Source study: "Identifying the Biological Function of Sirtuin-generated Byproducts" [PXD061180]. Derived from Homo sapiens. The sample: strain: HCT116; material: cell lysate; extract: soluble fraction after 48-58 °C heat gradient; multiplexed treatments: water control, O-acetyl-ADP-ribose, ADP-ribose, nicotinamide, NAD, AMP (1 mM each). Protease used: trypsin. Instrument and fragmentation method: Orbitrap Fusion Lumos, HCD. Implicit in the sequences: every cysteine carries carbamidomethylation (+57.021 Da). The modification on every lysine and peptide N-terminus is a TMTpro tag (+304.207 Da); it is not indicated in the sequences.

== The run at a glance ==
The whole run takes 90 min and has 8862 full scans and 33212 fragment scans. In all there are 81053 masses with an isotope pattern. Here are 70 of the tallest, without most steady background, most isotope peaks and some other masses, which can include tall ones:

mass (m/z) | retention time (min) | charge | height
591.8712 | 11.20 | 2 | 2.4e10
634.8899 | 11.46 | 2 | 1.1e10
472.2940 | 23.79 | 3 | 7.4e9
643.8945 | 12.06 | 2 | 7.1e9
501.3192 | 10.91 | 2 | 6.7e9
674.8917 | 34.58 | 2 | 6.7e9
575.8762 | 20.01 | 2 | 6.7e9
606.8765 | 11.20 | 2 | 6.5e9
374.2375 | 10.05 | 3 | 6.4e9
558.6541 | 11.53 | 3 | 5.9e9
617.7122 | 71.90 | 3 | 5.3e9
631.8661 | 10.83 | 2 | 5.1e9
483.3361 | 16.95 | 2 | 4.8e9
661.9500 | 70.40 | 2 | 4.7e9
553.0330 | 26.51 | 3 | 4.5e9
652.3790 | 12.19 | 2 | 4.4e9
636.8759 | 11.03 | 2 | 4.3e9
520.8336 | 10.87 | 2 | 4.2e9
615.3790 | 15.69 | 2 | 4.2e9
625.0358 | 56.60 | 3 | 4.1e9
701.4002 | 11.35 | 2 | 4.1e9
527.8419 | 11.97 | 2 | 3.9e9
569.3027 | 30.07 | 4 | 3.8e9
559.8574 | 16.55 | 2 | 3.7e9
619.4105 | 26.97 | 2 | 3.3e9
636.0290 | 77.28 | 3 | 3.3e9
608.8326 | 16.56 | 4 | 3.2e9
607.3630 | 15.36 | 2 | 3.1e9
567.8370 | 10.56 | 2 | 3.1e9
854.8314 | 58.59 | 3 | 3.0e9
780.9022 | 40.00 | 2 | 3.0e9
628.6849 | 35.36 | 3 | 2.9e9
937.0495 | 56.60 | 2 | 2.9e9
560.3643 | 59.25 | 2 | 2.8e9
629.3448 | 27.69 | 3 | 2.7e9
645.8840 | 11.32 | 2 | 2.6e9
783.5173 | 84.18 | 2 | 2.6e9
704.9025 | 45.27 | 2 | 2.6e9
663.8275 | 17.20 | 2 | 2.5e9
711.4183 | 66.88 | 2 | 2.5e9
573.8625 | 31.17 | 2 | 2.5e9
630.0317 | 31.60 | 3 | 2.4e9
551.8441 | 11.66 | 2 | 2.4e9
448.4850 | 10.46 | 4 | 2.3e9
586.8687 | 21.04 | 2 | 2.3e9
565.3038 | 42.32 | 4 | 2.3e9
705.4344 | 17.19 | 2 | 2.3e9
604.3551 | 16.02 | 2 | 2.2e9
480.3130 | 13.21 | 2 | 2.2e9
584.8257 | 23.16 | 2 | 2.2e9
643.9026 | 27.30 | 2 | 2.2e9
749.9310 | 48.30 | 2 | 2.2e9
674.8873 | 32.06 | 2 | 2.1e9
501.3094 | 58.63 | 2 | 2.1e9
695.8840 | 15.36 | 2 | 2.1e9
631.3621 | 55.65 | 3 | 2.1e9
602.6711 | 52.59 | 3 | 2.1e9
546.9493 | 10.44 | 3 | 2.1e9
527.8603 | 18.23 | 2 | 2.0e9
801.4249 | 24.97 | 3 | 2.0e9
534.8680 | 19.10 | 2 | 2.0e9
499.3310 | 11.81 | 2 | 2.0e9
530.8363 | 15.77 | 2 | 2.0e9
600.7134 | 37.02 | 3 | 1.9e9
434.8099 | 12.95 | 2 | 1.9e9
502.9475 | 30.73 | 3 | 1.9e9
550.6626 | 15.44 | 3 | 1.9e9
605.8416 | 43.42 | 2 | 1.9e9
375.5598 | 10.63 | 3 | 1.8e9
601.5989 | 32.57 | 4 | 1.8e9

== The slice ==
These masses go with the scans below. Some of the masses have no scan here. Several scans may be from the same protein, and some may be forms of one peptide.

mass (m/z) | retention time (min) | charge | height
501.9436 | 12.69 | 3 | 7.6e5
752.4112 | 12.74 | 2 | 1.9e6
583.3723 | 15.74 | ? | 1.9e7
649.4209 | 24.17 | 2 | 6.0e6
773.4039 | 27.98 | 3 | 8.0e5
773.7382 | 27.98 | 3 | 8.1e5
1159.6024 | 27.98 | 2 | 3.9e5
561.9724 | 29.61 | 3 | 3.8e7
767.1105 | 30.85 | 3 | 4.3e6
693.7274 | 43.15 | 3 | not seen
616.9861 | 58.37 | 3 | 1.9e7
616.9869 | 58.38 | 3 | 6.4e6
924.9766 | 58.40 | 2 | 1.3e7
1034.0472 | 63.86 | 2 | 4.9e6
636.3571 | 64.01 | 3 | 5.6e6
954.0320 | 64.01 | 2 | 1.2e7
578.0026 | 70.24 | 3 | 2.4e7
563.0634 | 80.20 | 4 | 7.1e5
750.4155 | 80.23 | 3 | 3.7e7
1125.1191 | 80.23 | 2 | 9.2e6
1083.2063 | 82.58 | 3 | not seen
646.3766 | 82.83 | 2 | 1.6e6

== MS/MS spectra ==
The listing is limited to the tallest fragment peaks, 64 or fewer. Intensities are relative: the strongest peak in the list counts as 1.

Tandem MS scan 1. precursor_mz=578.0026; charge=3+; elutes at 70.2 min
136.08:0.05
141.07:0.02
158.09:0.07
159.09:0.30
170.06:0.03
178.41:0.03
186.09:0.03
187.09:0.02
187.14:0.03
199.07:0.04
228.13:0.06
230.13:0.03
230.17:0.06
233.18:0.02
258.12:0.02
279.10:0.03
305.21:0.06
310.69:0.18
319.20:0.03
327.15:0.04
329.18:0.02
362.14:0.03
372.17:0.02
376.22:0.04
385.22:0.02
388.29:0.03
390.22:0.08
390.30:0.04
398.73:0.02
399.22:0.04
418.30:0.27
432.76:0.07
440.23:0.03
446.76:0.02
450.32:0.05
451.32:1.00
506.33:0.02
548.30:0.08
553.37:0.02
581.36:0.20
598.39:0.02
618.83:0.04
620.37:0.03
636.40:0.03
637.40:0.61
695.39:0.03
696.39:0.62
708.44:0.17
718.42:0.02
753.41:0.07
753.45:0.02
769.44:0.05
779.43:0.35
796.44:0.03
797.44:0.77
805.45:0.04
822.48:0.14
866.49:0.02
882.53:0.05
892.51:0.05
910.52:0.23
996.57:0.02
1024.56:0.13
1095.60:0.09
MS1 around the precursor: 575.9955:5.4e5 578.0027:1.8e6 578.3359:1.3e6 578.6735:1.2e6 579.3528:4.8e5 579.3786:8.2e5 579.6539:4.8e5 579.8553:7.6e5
Candidates:
  LYDTLNAWK [firm]
From: Eukaryotic translation initiation factor 3 subunit M (EIF3M, Q7L2H7)
Fragment assignments: 451.32: y1, 637.40: y2, 319.20: y2^2, 708.44: y3, 822.48: y4, 418.30: b1, 581.36: b2, 696.39: b3, 797.44: b4, 910.52: b5, 1024.56: b6, 1095.60: b7, 620.37: y2-NH3, 310.69: y2-NH3^2, 805.45: y4-NH3, 779.43: b4-H2O, 892.51: b5-H2O, 390.30: a1, 553.37: a2, 769.44: a4, 882.53: a5, 996.57: a6, 866.49: prec^2, 158.09: int. NA-CO, 186.09: int. NA, 228.13: int. LN, 230.13: int. AW-CO, 258.12: int. AW, 279.10: int. YD, 329.18: int. TLN, 372.17: int. NAW, 136.08: Y immonium, 159.09: W immonium, 305.21: intact tag

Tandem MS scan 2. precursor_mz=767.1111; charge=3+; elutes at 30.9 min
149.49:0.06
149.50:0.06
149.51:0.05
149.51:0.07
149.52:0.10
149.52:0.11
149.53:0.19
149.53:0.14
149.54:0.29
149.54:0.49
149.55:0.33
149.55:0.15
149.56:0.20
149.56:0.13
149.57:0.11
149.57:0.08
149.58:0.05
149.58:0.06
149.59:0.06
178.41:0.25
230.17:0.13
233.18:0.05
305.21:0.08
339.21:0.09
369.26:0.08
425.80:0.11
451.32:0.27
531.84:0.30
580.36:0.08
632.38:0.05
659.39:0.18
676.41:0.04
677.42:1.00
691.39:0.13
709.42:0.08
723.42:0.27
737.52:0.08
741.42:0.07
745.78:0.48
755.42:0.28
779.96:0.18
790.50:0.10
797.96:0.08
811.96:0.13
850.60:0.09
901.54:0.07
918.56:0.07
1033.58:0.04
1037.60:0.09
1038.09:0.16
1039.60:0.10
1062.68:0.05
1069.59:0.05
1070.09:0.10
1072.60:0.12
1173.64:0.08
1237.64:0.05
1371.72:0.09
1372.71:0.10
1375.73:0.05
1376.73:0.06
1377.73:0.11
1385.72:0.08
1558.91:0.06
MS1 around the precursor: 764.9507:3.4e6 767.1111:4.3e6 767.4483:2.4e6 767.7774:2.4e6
Candidates:
  KLPDGM[+15.9949]DQLPEK [firm]
From: MORC family CW-type zinc finger protein 3 (MORC3, Q14149)
Fragment assignments: 451.32: y1, 580.36: y2, 677.42: y3, 339.21: y3^2, 790.50: y4, 918.56: y5, 1033.58: y6, 1237.64: y8, 737.52: b1, 369.26: b1^2, 850.60: b2, 425.80: b2^2, 1062.68: b4, 531.84: b4^2, 691.39: b7^2, 755.42: b8^2, 811.96: b9^2, 901.54: y5-NH3, 1173.64: y8-CH4SO, 1385.72: y10-CH4SO, 1558.91: b9-CH4SO, 745.78: prec-CH4SO^3, 305.21: intact tag

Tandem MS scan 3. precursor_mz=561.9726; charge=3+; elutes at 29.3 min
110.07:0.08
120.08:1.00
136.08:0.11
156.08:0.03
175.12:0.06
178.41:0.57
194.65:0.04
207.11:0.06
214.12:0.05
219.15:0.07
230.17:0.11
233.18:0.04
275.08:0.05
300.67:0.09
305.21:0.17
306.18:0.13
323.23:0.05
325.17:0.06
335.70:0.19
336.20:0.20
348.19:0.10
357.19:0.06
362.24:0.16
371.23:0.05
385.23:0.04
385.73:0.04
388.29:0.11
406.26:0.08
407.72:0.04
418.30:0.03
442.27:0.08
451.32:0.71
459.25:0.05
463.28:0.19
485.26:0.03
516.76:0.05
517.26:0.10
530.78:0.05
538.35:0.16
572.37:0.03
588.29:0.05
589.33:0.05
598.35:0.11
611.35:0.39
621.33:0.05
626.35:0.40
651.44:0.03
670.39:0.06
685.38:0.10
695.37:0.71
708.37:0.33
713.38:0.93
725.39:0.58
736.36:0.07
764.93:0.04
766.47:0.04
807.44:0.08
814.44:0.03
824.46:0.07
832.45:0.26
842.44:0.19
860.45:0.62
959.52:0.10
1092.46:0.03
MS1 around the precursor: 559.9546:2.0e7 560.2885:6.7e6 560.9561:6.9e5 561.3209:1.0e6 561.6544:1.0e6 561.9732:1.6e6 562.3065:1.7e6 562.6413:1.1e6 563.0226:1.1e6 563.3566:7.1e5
Candidates:
  TGYSFVNCK [firm]
From: Elongation factor Ts, mitochondrial (TSFM, P43897)
Fragment assignments: 451.32: y1, 611.35: y2, 306.18: y2^2, 725.39: y3, 824.46: y4, 406.26: b1, 463.28: b2, 626.35: b3, 713.38: b4, 860.45: b5, 959.52: b6, 708.37: y3-NH3, 807.44: y4-NH3, 695.37: b4-H2O, 842.44: b5-H2O, 598.35: a3, 685.38: a4, 832.45: a5, 214.12: int. VN, 275.08: int. NC, 120.08: F immonium, 136.08: Y immonium, 305.21: intact tag

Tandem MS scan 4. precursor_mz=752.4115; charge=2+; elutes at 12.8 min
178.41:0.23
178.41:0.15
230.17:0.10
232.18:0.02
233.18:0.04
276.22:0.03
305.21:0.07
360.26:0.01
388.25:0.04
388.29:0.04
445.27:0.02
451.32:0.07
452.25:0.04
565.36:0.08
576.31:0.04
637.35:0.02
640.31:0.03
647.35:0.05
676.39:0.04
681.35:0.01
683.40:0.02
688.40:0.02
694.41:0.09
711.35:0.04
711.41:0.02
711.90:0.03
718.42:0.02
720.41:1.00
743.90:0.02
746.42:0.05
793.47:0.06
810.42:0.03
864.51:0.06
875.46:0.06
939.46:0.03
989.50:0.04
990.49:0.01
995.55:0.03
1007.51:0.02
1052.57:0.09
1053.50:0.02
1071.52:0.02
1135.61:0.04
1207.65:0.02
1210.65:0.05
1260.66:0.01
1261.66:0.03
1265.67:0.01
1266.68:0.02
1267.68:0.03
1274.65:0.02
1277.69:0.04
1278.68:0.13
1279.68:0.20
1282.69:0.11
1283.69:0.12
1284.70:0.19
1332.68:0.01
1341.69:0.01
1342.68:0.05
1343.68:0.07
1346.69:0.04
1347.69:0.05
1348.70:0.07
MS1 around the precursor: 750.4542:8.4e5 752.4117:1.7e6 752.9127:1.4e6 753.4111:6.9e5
Candidates:
  M[+15.9949]GMAVENK [firm]
From: Eukaryotic translation initiation factor 3 subunit M (EIF3M, Q7L2H7)
Fragment assignments: 451.32: y1, 565.36: y2, 694.41: y3, 793.47: y4, 864.51: y5, 995.55: y6, 1052.57: y7, 452.25: b1, 640.31: b3, 711.35: b4, 810.42: b5, 939.46: b6, 1053.50: b7, 676.39: y3-H2O, 445.27: b2-CH4SO, 576.31: b3-CH4SO, 647.35: b4-CH4SO, 746.42: b5-CH4SO, 875.46: b6-CH4SO, 989.50: b7-CH4SO, 720.41: prec-CH4SO^2, 743.90: prec-NH3^2, 305.21: intact tag

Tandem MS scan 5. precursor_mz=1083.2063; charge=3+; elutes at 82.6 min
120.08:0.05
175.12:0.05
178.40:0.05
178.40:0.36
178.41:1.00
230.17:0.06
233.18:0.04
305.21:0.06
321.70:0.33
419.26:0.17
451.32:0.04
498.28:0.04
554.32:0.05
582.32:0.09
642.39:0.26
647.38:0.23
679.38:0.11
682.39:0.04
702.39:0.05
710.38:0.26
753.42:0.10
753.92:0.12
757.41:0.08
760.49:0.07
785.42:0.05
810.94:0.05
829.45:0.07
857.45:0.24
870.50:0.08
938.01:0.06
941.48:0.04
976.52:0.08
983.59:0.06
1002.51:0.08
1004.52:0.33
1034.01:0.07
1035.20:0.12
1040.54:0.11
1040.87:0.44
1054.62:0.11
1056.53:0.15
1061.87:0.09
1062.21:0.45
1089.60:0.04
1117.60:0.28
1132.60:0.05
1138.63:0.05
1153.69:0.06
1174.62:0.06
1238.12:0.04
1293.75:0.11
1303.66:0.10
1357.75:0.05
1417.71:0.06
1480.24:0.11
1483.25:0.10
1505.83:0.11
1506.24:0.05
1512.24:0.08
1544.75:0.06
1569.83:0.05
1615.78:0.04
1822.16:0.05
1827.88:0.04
Candidates: not identified

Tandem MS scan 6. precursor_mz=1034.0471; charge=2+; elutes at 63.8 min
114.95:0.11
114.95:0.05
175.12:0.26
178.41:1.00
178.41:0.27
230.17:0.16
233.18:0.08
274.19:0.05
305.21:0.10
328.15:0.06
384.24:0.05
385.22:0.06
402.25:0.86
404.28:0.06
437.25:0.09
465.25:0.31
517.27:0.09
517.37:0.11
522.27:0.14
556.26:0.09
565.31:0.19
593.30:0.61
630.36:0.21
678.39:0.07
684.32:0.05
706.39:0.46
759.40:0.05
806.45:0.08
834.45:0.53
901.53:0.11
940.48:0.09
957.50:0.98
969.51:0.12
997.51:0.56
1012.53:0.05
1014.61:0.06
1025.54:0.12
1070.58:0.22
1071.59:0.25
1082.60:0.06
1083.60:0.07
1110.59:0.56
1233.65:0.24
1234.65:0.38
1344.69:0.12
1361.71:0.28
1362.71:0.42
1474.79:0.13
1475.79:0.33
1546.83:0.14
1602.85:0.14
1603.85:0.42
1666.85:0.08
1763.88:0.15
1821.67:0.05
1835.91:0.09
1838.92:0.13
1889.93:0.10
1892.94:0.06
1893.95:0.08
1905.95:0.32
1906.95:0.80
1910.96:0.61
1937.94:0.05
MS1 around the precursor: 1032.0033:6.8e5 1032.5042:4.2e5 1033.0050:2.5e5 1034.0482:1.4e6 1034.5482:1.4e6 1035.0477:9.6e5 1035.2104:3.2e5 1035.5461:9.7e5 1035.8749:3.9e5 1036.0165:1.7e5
Candidates:
  CGAIQYIPTELDQVR [firm]
From: Eukaryotic translation initiation factor 3 subunit M (EIF3M, Q7L2H7)
Fragment assignments: 175.12: y1, 274.19: y2, 402.25: y3, 517.27: y4, 630.36: y5, 759.40: y6, 957.50: y8, 1070.58: y9, 1233.65: y10, 1361.71: y11, 1474.79: y12, 1602.85: y14, 465.25: b1, 522.27: b2, 593.30: b3, 706.39: b4, 834.45: b5, 997.51: b6, 1110.59: b7, 384.24: y3-H2O, 385.22: y3-NH3, 940.48: y8-NH3, 1344.69: y11-NH3, 437.25: a1, 565.31: a3, 678.39: a4, 806.45: a5, 969.51: a6, 1082.60: a7, 1025.54: prec-NH3^2, 328.15: int. PTE, 556.26: int. PTELD, 684.32: int. PTELDQ, 305.21: intact tag, 1071.59: y9 13C, 1083.60: a7 13C, 1362.71: y11 13C

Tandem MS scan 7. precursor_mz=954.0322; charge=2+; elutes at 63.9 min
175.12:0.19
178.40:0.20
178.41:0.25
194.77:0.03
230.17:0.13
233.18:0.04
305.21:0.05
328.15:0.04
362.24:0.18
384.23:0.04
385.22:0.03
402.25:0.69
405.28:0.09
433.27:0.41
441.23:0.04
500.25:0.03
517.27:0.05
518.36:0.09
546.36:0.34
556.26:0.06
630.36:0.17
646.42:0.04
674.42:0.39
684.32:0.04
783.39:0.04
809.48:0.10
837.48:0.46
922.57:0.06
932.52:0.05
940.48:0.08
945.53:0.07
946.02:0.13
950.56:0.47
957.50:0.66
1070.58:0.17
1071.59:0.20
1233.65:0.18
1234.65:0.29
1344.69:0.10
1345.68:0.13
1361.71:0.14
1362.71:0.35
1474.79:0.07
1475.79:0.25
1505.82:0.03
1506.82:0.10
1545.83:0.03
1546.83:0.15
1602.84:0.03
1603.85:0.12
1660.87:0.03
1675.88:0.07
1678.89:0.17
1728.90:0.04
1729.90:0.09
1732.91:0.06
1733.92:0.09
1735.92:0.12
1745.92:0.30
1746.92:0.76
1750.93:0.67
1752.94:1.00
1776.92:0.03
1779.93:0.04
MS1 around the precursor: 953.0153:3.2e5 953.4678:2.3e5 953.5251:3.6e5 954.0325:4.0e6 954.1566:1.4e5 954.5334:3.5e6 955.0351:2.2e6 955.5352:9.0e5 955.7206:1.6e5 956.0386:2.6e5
Against scan 6, the neutral mass is about 160.03 Da lighter. Recurring here: that scan's y3, y4, y5, y8, y9, y10, y11 and y12. Shifted by that mass: that scan's b2 to 362.24 (b1 here), b3 to 433.27 (b2 here), b4 to 546.36 (b3 here), b5 to 674.42 (b4 here), b6 to 837.48 (b5 here).
Candidates:
  GAIQYIPTELDQVR [firm]
From: Eukaryotic translation initiation factor 3 subunit M (EIF3M, Q7L2H7)
Fragment assignments: 175.12: y1, 402.25: y3, 517.27: y4, 630.36: y5, 957.50: y8, 1070.58: y9, 1233.65: y10, 1361.71: y11, 1474.79: y12, 1545.83: y13, 362.24: b1, 433.27: b2, 546.36: b3, 674.42: b4, 837.48: b5, 950.56: b6, 1505.82: b11, 384.23: y3-H2O, 385.22: y3-NH3, 500.25: y4-NH3, 940.48: y8-NH3, 1344.69: y11-NH3, 405.28: a2, 518.36: a3, 646.42: a4, 809.48: a5, 922.57: a6, 328.15: int. PTE, 441.23: int. IPTE, 556.26: int. PTELD, 684.32: int. PTELDQ, 305.21: intact tag, 1071.59: y9 13C, 1345.68: y11-NH3 13C

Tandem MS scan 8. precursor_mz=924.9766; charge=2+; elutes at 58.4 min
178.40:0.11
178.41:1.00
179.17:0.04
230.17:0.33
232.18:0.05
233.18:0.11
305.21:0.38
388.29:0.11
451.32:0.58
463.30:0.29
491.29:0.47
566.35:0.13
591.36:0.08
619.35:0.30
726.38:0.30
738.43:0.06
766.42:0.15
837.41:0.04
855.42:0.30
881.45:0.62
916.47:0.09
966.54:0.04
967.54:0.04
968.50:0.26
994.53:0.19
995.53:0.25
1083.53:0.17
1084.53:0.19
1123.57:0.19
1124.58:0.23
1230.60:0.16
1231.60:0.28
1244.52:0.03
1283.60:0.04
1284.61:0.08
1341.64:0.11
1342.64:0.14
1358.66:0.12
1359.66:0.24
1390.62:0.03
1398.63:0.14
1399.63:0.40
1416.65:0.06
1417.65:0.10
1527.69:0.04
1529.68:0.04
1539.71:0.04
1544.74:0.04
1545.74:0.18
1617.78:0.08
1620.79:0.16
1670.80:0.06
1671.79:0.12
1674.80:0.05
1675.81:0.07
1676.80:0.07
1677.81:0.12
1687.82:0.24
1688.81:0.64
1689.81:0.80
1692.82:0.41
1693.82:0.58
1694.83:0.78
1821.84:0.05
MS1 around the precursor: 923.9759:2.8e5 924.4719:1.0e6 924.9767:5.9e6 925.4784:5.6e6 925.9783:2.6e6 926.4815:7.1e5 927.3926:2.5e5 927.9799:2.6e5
Candidates:
  WQFDIECDK [firm]
From: Mitotic spindle assembly checkpoint protein MAD2A (MAD2L1, Q13257)
Fragment assignments: 451.32: y1, 566.35: y2, 726.38: y3, 855.42: y4, 968.50: y5, 1083.53: y6, 1230.60: y7, 1358.66: y8, 491.29: b1, 619.35: b2, 766.42: b3, 881.45: b4, 994.53: b5, 1123.57: b6, 1283.60: b7, 1398.63: b8, 837.41: y4-H2O, 1341.64: y8-NH3, 463.30: a1, 591.36: a2, 738.43: a3, 966.54: a5, 916.47: prec-NH3^2, 305.21: intact tag, 967.54: a5 13C, 1084.53: y6 13C, 1124.58: b6 13C, 1342.64: y8-NH3 13C

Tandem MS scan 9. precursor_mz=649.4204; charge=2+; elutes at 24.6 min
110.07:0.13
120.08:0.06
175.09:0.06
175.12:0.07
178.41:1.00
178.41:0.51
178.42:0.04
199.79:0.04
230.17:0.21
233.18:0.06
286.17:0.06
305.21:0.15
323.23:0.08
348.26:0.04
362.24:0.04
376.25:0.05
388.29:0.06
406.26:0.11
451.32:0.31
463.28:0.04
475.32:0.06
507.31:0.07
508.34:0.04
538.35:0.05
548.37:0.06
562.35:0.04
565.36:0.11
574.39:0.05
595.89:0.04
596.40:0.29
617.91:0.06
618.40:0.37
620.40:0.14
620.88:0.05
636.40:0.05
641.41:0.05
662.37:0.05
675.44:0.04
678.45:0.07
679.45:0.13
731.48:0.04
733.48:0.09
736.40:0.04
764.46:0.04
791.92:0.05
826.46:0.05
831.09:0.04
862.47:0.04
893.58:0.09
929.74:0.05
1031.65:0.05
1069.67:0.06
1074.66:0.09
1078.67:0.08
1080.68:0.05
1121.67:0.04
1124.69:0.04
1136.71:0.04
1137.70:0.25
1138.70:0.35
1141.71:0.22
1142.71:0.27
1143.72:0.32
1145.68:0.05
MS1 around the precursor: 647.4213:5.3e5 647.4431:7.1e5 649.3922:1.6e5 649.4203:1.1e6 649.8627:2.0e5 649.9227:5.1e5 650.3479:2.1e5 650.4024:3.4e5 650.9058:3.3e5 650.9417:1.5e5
Candidates:
  TTLLGGK [good]
From: Leukocyte receptor cluster member 9 (LENG9, Q96B70)
Fragment assignments: 451.32: y1, 508.34: y2, 565.36: y3, 678.45: y4, 406.26: b1, 507.31: b2, 620.40: b3, 733.48: b4, 305.21: intact tag

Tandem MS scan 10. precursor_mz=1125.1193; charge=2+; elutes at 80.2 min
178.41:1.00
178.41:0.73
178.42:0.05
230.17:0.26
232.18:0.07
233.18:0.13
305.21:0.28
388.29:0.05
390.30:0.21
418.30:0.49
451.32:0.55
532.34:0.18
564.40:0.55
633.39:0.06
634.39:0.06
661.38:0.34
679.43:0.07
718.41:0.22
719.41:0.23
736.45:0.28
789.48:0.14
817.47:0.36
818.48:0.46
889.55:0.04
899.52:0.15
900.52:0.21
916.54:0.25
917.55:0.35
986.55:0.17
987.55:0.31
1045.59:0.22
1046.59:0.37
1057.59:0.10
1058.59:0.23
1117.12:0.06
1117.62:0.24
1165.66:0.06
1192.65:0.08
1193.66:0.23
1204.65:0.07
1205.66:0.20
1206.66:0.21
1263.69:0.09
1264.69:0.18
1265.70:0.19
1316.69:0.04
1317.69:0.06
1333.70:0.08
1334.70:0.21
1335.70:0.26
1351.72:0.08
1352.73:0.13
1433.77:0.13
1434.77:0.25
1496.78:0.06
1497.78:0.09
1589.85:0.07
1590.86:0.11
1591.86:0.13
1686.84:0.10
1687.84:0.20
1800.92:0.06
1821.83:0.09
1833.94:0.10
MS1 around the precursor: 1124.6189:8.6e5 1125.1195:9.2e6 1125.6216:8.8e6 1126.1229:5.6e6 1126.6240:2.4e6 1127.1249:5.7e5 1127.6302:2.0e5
Candidates:
  LNEGVVEFASYGDLK [firm]
From: Serine/arginine-rich splicing factor 5 (SRSF5, Q13243)
Fragment assignments: 451.32: y1, 564.40: y2, 679.43: y3, 736.45: y4, 899.52: y5, 986.55: y6, 1057.59: y7, 1204.65: y8, 1333.70: y9, 418.30: b1, 532.34: b2, 661.38: b3, 718.41: b4, 817.47: b5, 916.54: b6, 1045.59: b7, 1192.65: b8, 1263.69: b9, 390.30: a1, 633.39: a3, 789.48: a5, 305.21: intact tag

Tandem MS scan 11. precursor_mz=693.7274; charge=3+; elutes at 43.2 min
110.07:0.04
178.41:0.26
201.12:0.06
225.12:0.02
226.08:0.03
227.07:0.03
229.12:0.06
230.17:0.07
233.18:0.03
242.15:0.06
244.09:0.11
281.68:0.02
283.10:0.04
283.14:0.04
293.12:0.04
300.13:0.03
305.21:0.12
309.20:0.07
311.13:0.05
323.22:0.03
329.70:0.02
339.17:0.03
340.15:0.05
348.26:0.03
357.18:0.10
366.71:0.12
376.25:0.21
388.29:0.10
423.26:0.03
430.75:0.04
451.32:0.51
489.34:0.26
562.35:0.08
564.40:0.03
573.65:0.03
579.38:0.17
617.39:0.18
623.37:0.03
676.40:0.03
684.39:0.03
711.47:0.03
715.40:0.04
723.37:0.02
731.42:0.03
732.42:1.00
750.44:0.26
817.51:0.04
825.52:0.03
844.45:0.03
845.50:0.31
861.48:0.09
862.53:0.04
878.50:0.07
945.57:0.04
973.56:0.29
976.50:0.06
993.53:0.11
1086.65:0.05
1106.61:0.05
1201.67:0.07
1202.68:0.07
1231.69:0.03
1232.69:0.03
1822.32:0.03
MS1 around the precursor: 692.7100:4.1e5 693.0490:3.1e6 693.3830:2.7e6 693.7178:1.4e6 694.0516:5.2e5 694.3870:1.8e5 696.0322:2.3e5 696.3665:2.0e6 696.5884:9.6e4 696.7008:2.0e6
Candidates:
  ALQDLQLDQGNQK [firm]
From: Leucine zipper transcription factor-like protein 1 (LZTFL1, Q9NQ48)
Fragment assignments: 451.32: y1, 579.38: y2, 750.44: y4, 878.50: y5, 993.53: y6, 1106.61: y7, 376.25: b1, 489.34: b2, 617.39: b3, 732.42: b4, 845.50: b5, 973.56: b6, 1086.65: b7, 1201.67: b8, 562.35: y2-NH3, 281.68: y2-NH3^2, 676.40: y3-NH3, 861.48: y5-NH3, 976.50: y6-NH3, 715.40: b4-NH3, 348.26: a1, 817.51: a5, 945.57: a6, 201.12: int. DL-CO, 229.12: int. DL, 242.15: int. LQ, 244.09: int. QD, 300.13: int. QGN, 357.18: int. LQD, 305.21: intact tag, 1202.68: b8 13C

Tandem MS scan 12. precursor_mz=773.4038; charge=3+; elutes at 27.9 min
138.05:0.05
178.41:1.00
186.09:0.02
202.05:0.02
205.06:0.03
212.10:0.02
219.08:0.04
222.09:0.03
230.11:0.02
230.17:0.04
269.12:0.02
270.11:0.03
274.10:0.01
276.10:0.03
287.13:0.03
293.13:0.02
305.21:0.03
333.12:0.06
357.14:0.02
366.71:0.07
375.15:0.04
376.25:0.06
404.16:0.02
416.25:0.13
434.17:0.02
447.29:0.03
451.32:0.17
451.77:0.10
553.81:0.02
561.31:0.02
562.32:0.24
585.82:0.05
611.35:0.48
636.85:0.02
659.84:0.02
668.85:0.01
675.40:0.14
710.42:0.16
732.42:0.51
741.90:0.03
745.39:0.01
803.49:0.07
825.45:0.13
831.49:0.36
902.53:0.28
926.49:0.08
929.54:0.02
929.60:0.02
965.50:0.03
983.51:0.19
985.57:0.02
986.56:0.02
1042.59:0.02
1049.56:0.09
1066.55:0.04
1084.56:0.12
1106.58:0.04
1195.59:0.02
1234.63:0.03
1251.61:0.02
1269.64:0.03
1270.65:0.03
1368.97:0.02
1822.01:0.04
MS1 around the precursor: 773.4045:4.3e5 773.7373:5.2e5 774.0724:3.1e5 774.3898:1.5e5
Candidates:
  AADIGVAM[+15.9949]GQTGTDVCK [firm]
From: Calcium-transporting ATPase type 2C member 1 (ATP2C1, P98194)
Fragment assignments: 451.32: y1, 611.35: y2, 710.42: y3, 825.45: y4, 926.49: y5, 983.51: y6, 1084.56: y7, 1269.64: y9, 376.25: b1, 447.29: b2, 562.32: b3, 675.40: b4, 732.42: b5, 831.49: b6, 902.53: b7, 1049.56: b8, 1106.58: b9, 1234.63: b10, 965.50: y6-H2O, 1066.55: y7-H2O, 1195.59: y8-NH3, 985.57: b8-CH4SO, 1042.59: b9-CH4SO, 803.49: a6, 186.09: int. GQ, 205.06: int. M[+15.9949]G, 212.10: int. QT-H2O, 219.08: int. AM[+15.9949], 230.11: int. QT, 269.12: int. GQT-H2O, 274.10: int. GTD, 276.10: int. AM[+15.9949]G, 287.13: int. GQT, 333.12: int. M[+15.9949]GQ, 375.15: int. TGTD, 404.16: int. AM[+15.9949]GQ, 434.17: int. M[+15.9949]GQT, 305.21: intact tag, 986.56: b8-CH4SO 13C, 1270.65: y9 13C

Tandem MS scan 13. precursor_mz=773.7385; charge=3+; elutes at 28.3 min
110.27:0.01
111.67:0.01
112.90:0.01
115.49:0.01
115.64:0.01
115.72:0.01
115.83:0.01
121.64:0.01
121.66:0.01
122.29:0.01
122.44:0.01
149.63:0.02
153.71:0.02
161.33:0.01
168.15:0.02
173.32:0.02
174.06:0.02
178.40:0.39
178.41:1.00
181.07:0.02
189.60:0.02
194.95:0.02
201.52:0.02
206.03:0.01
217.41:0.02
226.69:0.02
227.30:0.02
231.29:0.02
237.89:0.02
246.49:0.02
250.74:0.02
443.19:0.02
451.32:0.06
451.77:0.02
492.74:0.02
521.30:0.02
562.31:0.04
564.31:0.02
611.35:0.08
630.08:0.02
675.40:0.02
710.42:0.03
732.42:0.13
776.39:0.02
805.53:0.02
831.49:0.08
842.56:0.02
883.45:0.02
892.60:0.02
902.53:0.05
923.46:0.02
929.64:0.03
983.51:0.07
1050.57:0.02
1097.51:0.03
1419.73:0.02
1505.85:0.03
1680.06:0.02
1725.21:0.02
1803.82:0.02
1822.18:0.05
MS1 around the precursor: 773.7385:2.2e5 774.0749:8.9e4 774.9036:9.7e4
Candidates:
  AADIGVAM[+15.9949]GQTGTDVCK at M+1 [firm]
From: Calcium-transporting ATPase type 2C member 1 (ATP2C1, P98194)
Fragment assignments: 451.32: y1, 611.35: y2, 710.42: y3, 983.51: y6, 562.31: b3, 675.40: b4, 732.42: b5, 831.49: b6, 902.53: b7

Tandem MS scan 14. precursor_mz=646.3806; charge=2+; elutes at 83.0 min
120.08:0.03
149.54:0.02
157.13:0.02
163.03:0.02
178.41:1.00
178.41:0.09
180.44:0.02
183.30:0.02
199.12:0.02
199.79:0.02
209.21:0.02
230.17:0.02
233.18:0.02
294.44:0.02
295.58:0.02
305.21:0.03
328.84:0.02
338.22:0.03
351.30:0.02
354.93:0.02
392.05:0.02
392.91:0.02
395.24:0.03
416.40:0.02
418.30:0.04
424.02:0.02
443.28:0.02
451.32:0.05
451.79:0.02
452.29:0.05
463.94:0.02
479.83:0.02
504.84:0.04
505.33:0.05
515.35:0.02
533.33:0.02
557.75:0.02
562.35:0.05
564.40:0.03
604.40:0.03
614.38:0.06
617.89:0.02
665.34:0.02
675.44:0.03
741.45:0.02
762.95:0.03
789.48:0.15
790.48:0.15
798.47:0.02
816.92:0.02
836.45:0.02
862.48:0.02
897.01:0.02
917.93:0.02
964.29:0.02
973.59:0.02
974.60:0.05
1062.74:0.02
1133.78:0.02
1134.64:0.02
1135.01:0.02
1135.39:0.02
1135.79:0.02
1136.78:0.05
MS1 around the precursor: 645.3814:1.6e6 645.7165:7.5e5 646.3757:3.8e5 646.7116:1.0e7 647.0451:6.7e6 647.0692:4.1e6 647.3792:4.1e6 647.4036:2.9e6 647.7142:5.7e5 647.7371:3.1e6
Candidates: unidentified

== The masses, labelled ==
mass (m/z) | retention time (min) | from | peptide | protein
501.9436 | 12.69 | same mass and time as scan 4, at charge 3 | M[+15.9949]GMAVENK | EIF3M
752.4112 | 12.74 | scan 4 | M[+15.9949]GMAVENK | EIF3M
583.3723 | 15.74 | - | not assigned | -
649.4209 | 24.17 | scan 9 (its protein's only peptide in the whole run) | TTLLGGK | LENG9 (rests on one peptide)
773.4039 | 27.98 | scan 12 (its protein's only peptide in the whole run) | AADIGVAM[+15.9949]GQTGTDVCK | ATP2C1 (rests on one peptide)
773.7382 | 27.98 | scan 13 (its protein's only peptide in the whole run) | AADIGVAM[+15.9949]GQTGTDVCK at M+1 | ATP2C1 (rests on one peptide)
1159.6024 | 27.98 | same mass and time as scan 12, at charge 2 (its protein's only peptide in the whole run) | AADIGVAM[+15.9949]GQTGTDVCK | ATP2C1 (rests on one peptide)
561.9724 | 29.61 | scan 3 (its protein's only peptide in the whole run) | TGYSFVNCK | TSFM (rests on one peptide)
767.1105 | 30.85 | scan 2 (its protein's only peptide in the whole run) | KLPDGM[+15.9949]DQLPEK | MORC3 (rests on one peptide)
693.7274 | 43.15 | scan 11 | ALQDLQLDQGNQK | LZTFL1
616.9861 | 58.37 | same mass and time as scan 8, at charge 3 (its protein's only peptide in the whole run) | WQFDIECDK | MAD2L1 (rests on one peptide)
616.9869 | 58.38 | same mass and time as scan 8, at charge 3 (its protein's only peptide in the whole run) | WQFDIECDK | MAD2L1 (rests on one peptide)
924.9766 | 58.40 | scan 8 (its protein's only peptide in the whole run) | WQFDIECDK | MAD2L1 (rests on one peptide)
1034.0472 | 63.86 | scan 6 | CGAIQYIPTELDQVR | EIF3M
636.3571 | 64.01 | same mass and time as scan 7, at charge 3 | GAIQYIPTELDQVR | EIF3M
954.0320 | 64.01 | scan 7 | GAIQYIPTELDQVR | EIF3M
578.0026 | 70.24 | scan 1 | LYDTLNAWK | EIF3M
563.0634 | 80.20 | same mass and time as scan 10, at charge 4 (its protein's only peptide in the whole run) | LNEGVVEFASYGDLK | SRSF5 (rests on one peptide)
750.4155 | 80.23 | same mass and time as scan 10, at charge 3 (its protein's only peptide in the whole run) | LNEGVVEFASYGDLK | SRSF5 (rests on one peptide)
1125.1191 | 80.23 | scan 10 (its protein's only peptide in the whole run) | LNEGVVEFASYGDLK | SRSF5 (rests on one peptide)
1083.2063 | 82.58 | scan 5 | not assigned | -
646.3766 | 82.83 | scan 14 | not assigned | -

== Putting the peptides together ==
- Scans 1, 4, 6 and 7: 4 peptides of Eukaryotic translation initiation factor 3 subunit M (EIF3M, Q7L2H7). These scans cover residues 134-148, 283-290 and 350-358 of its 374 residues.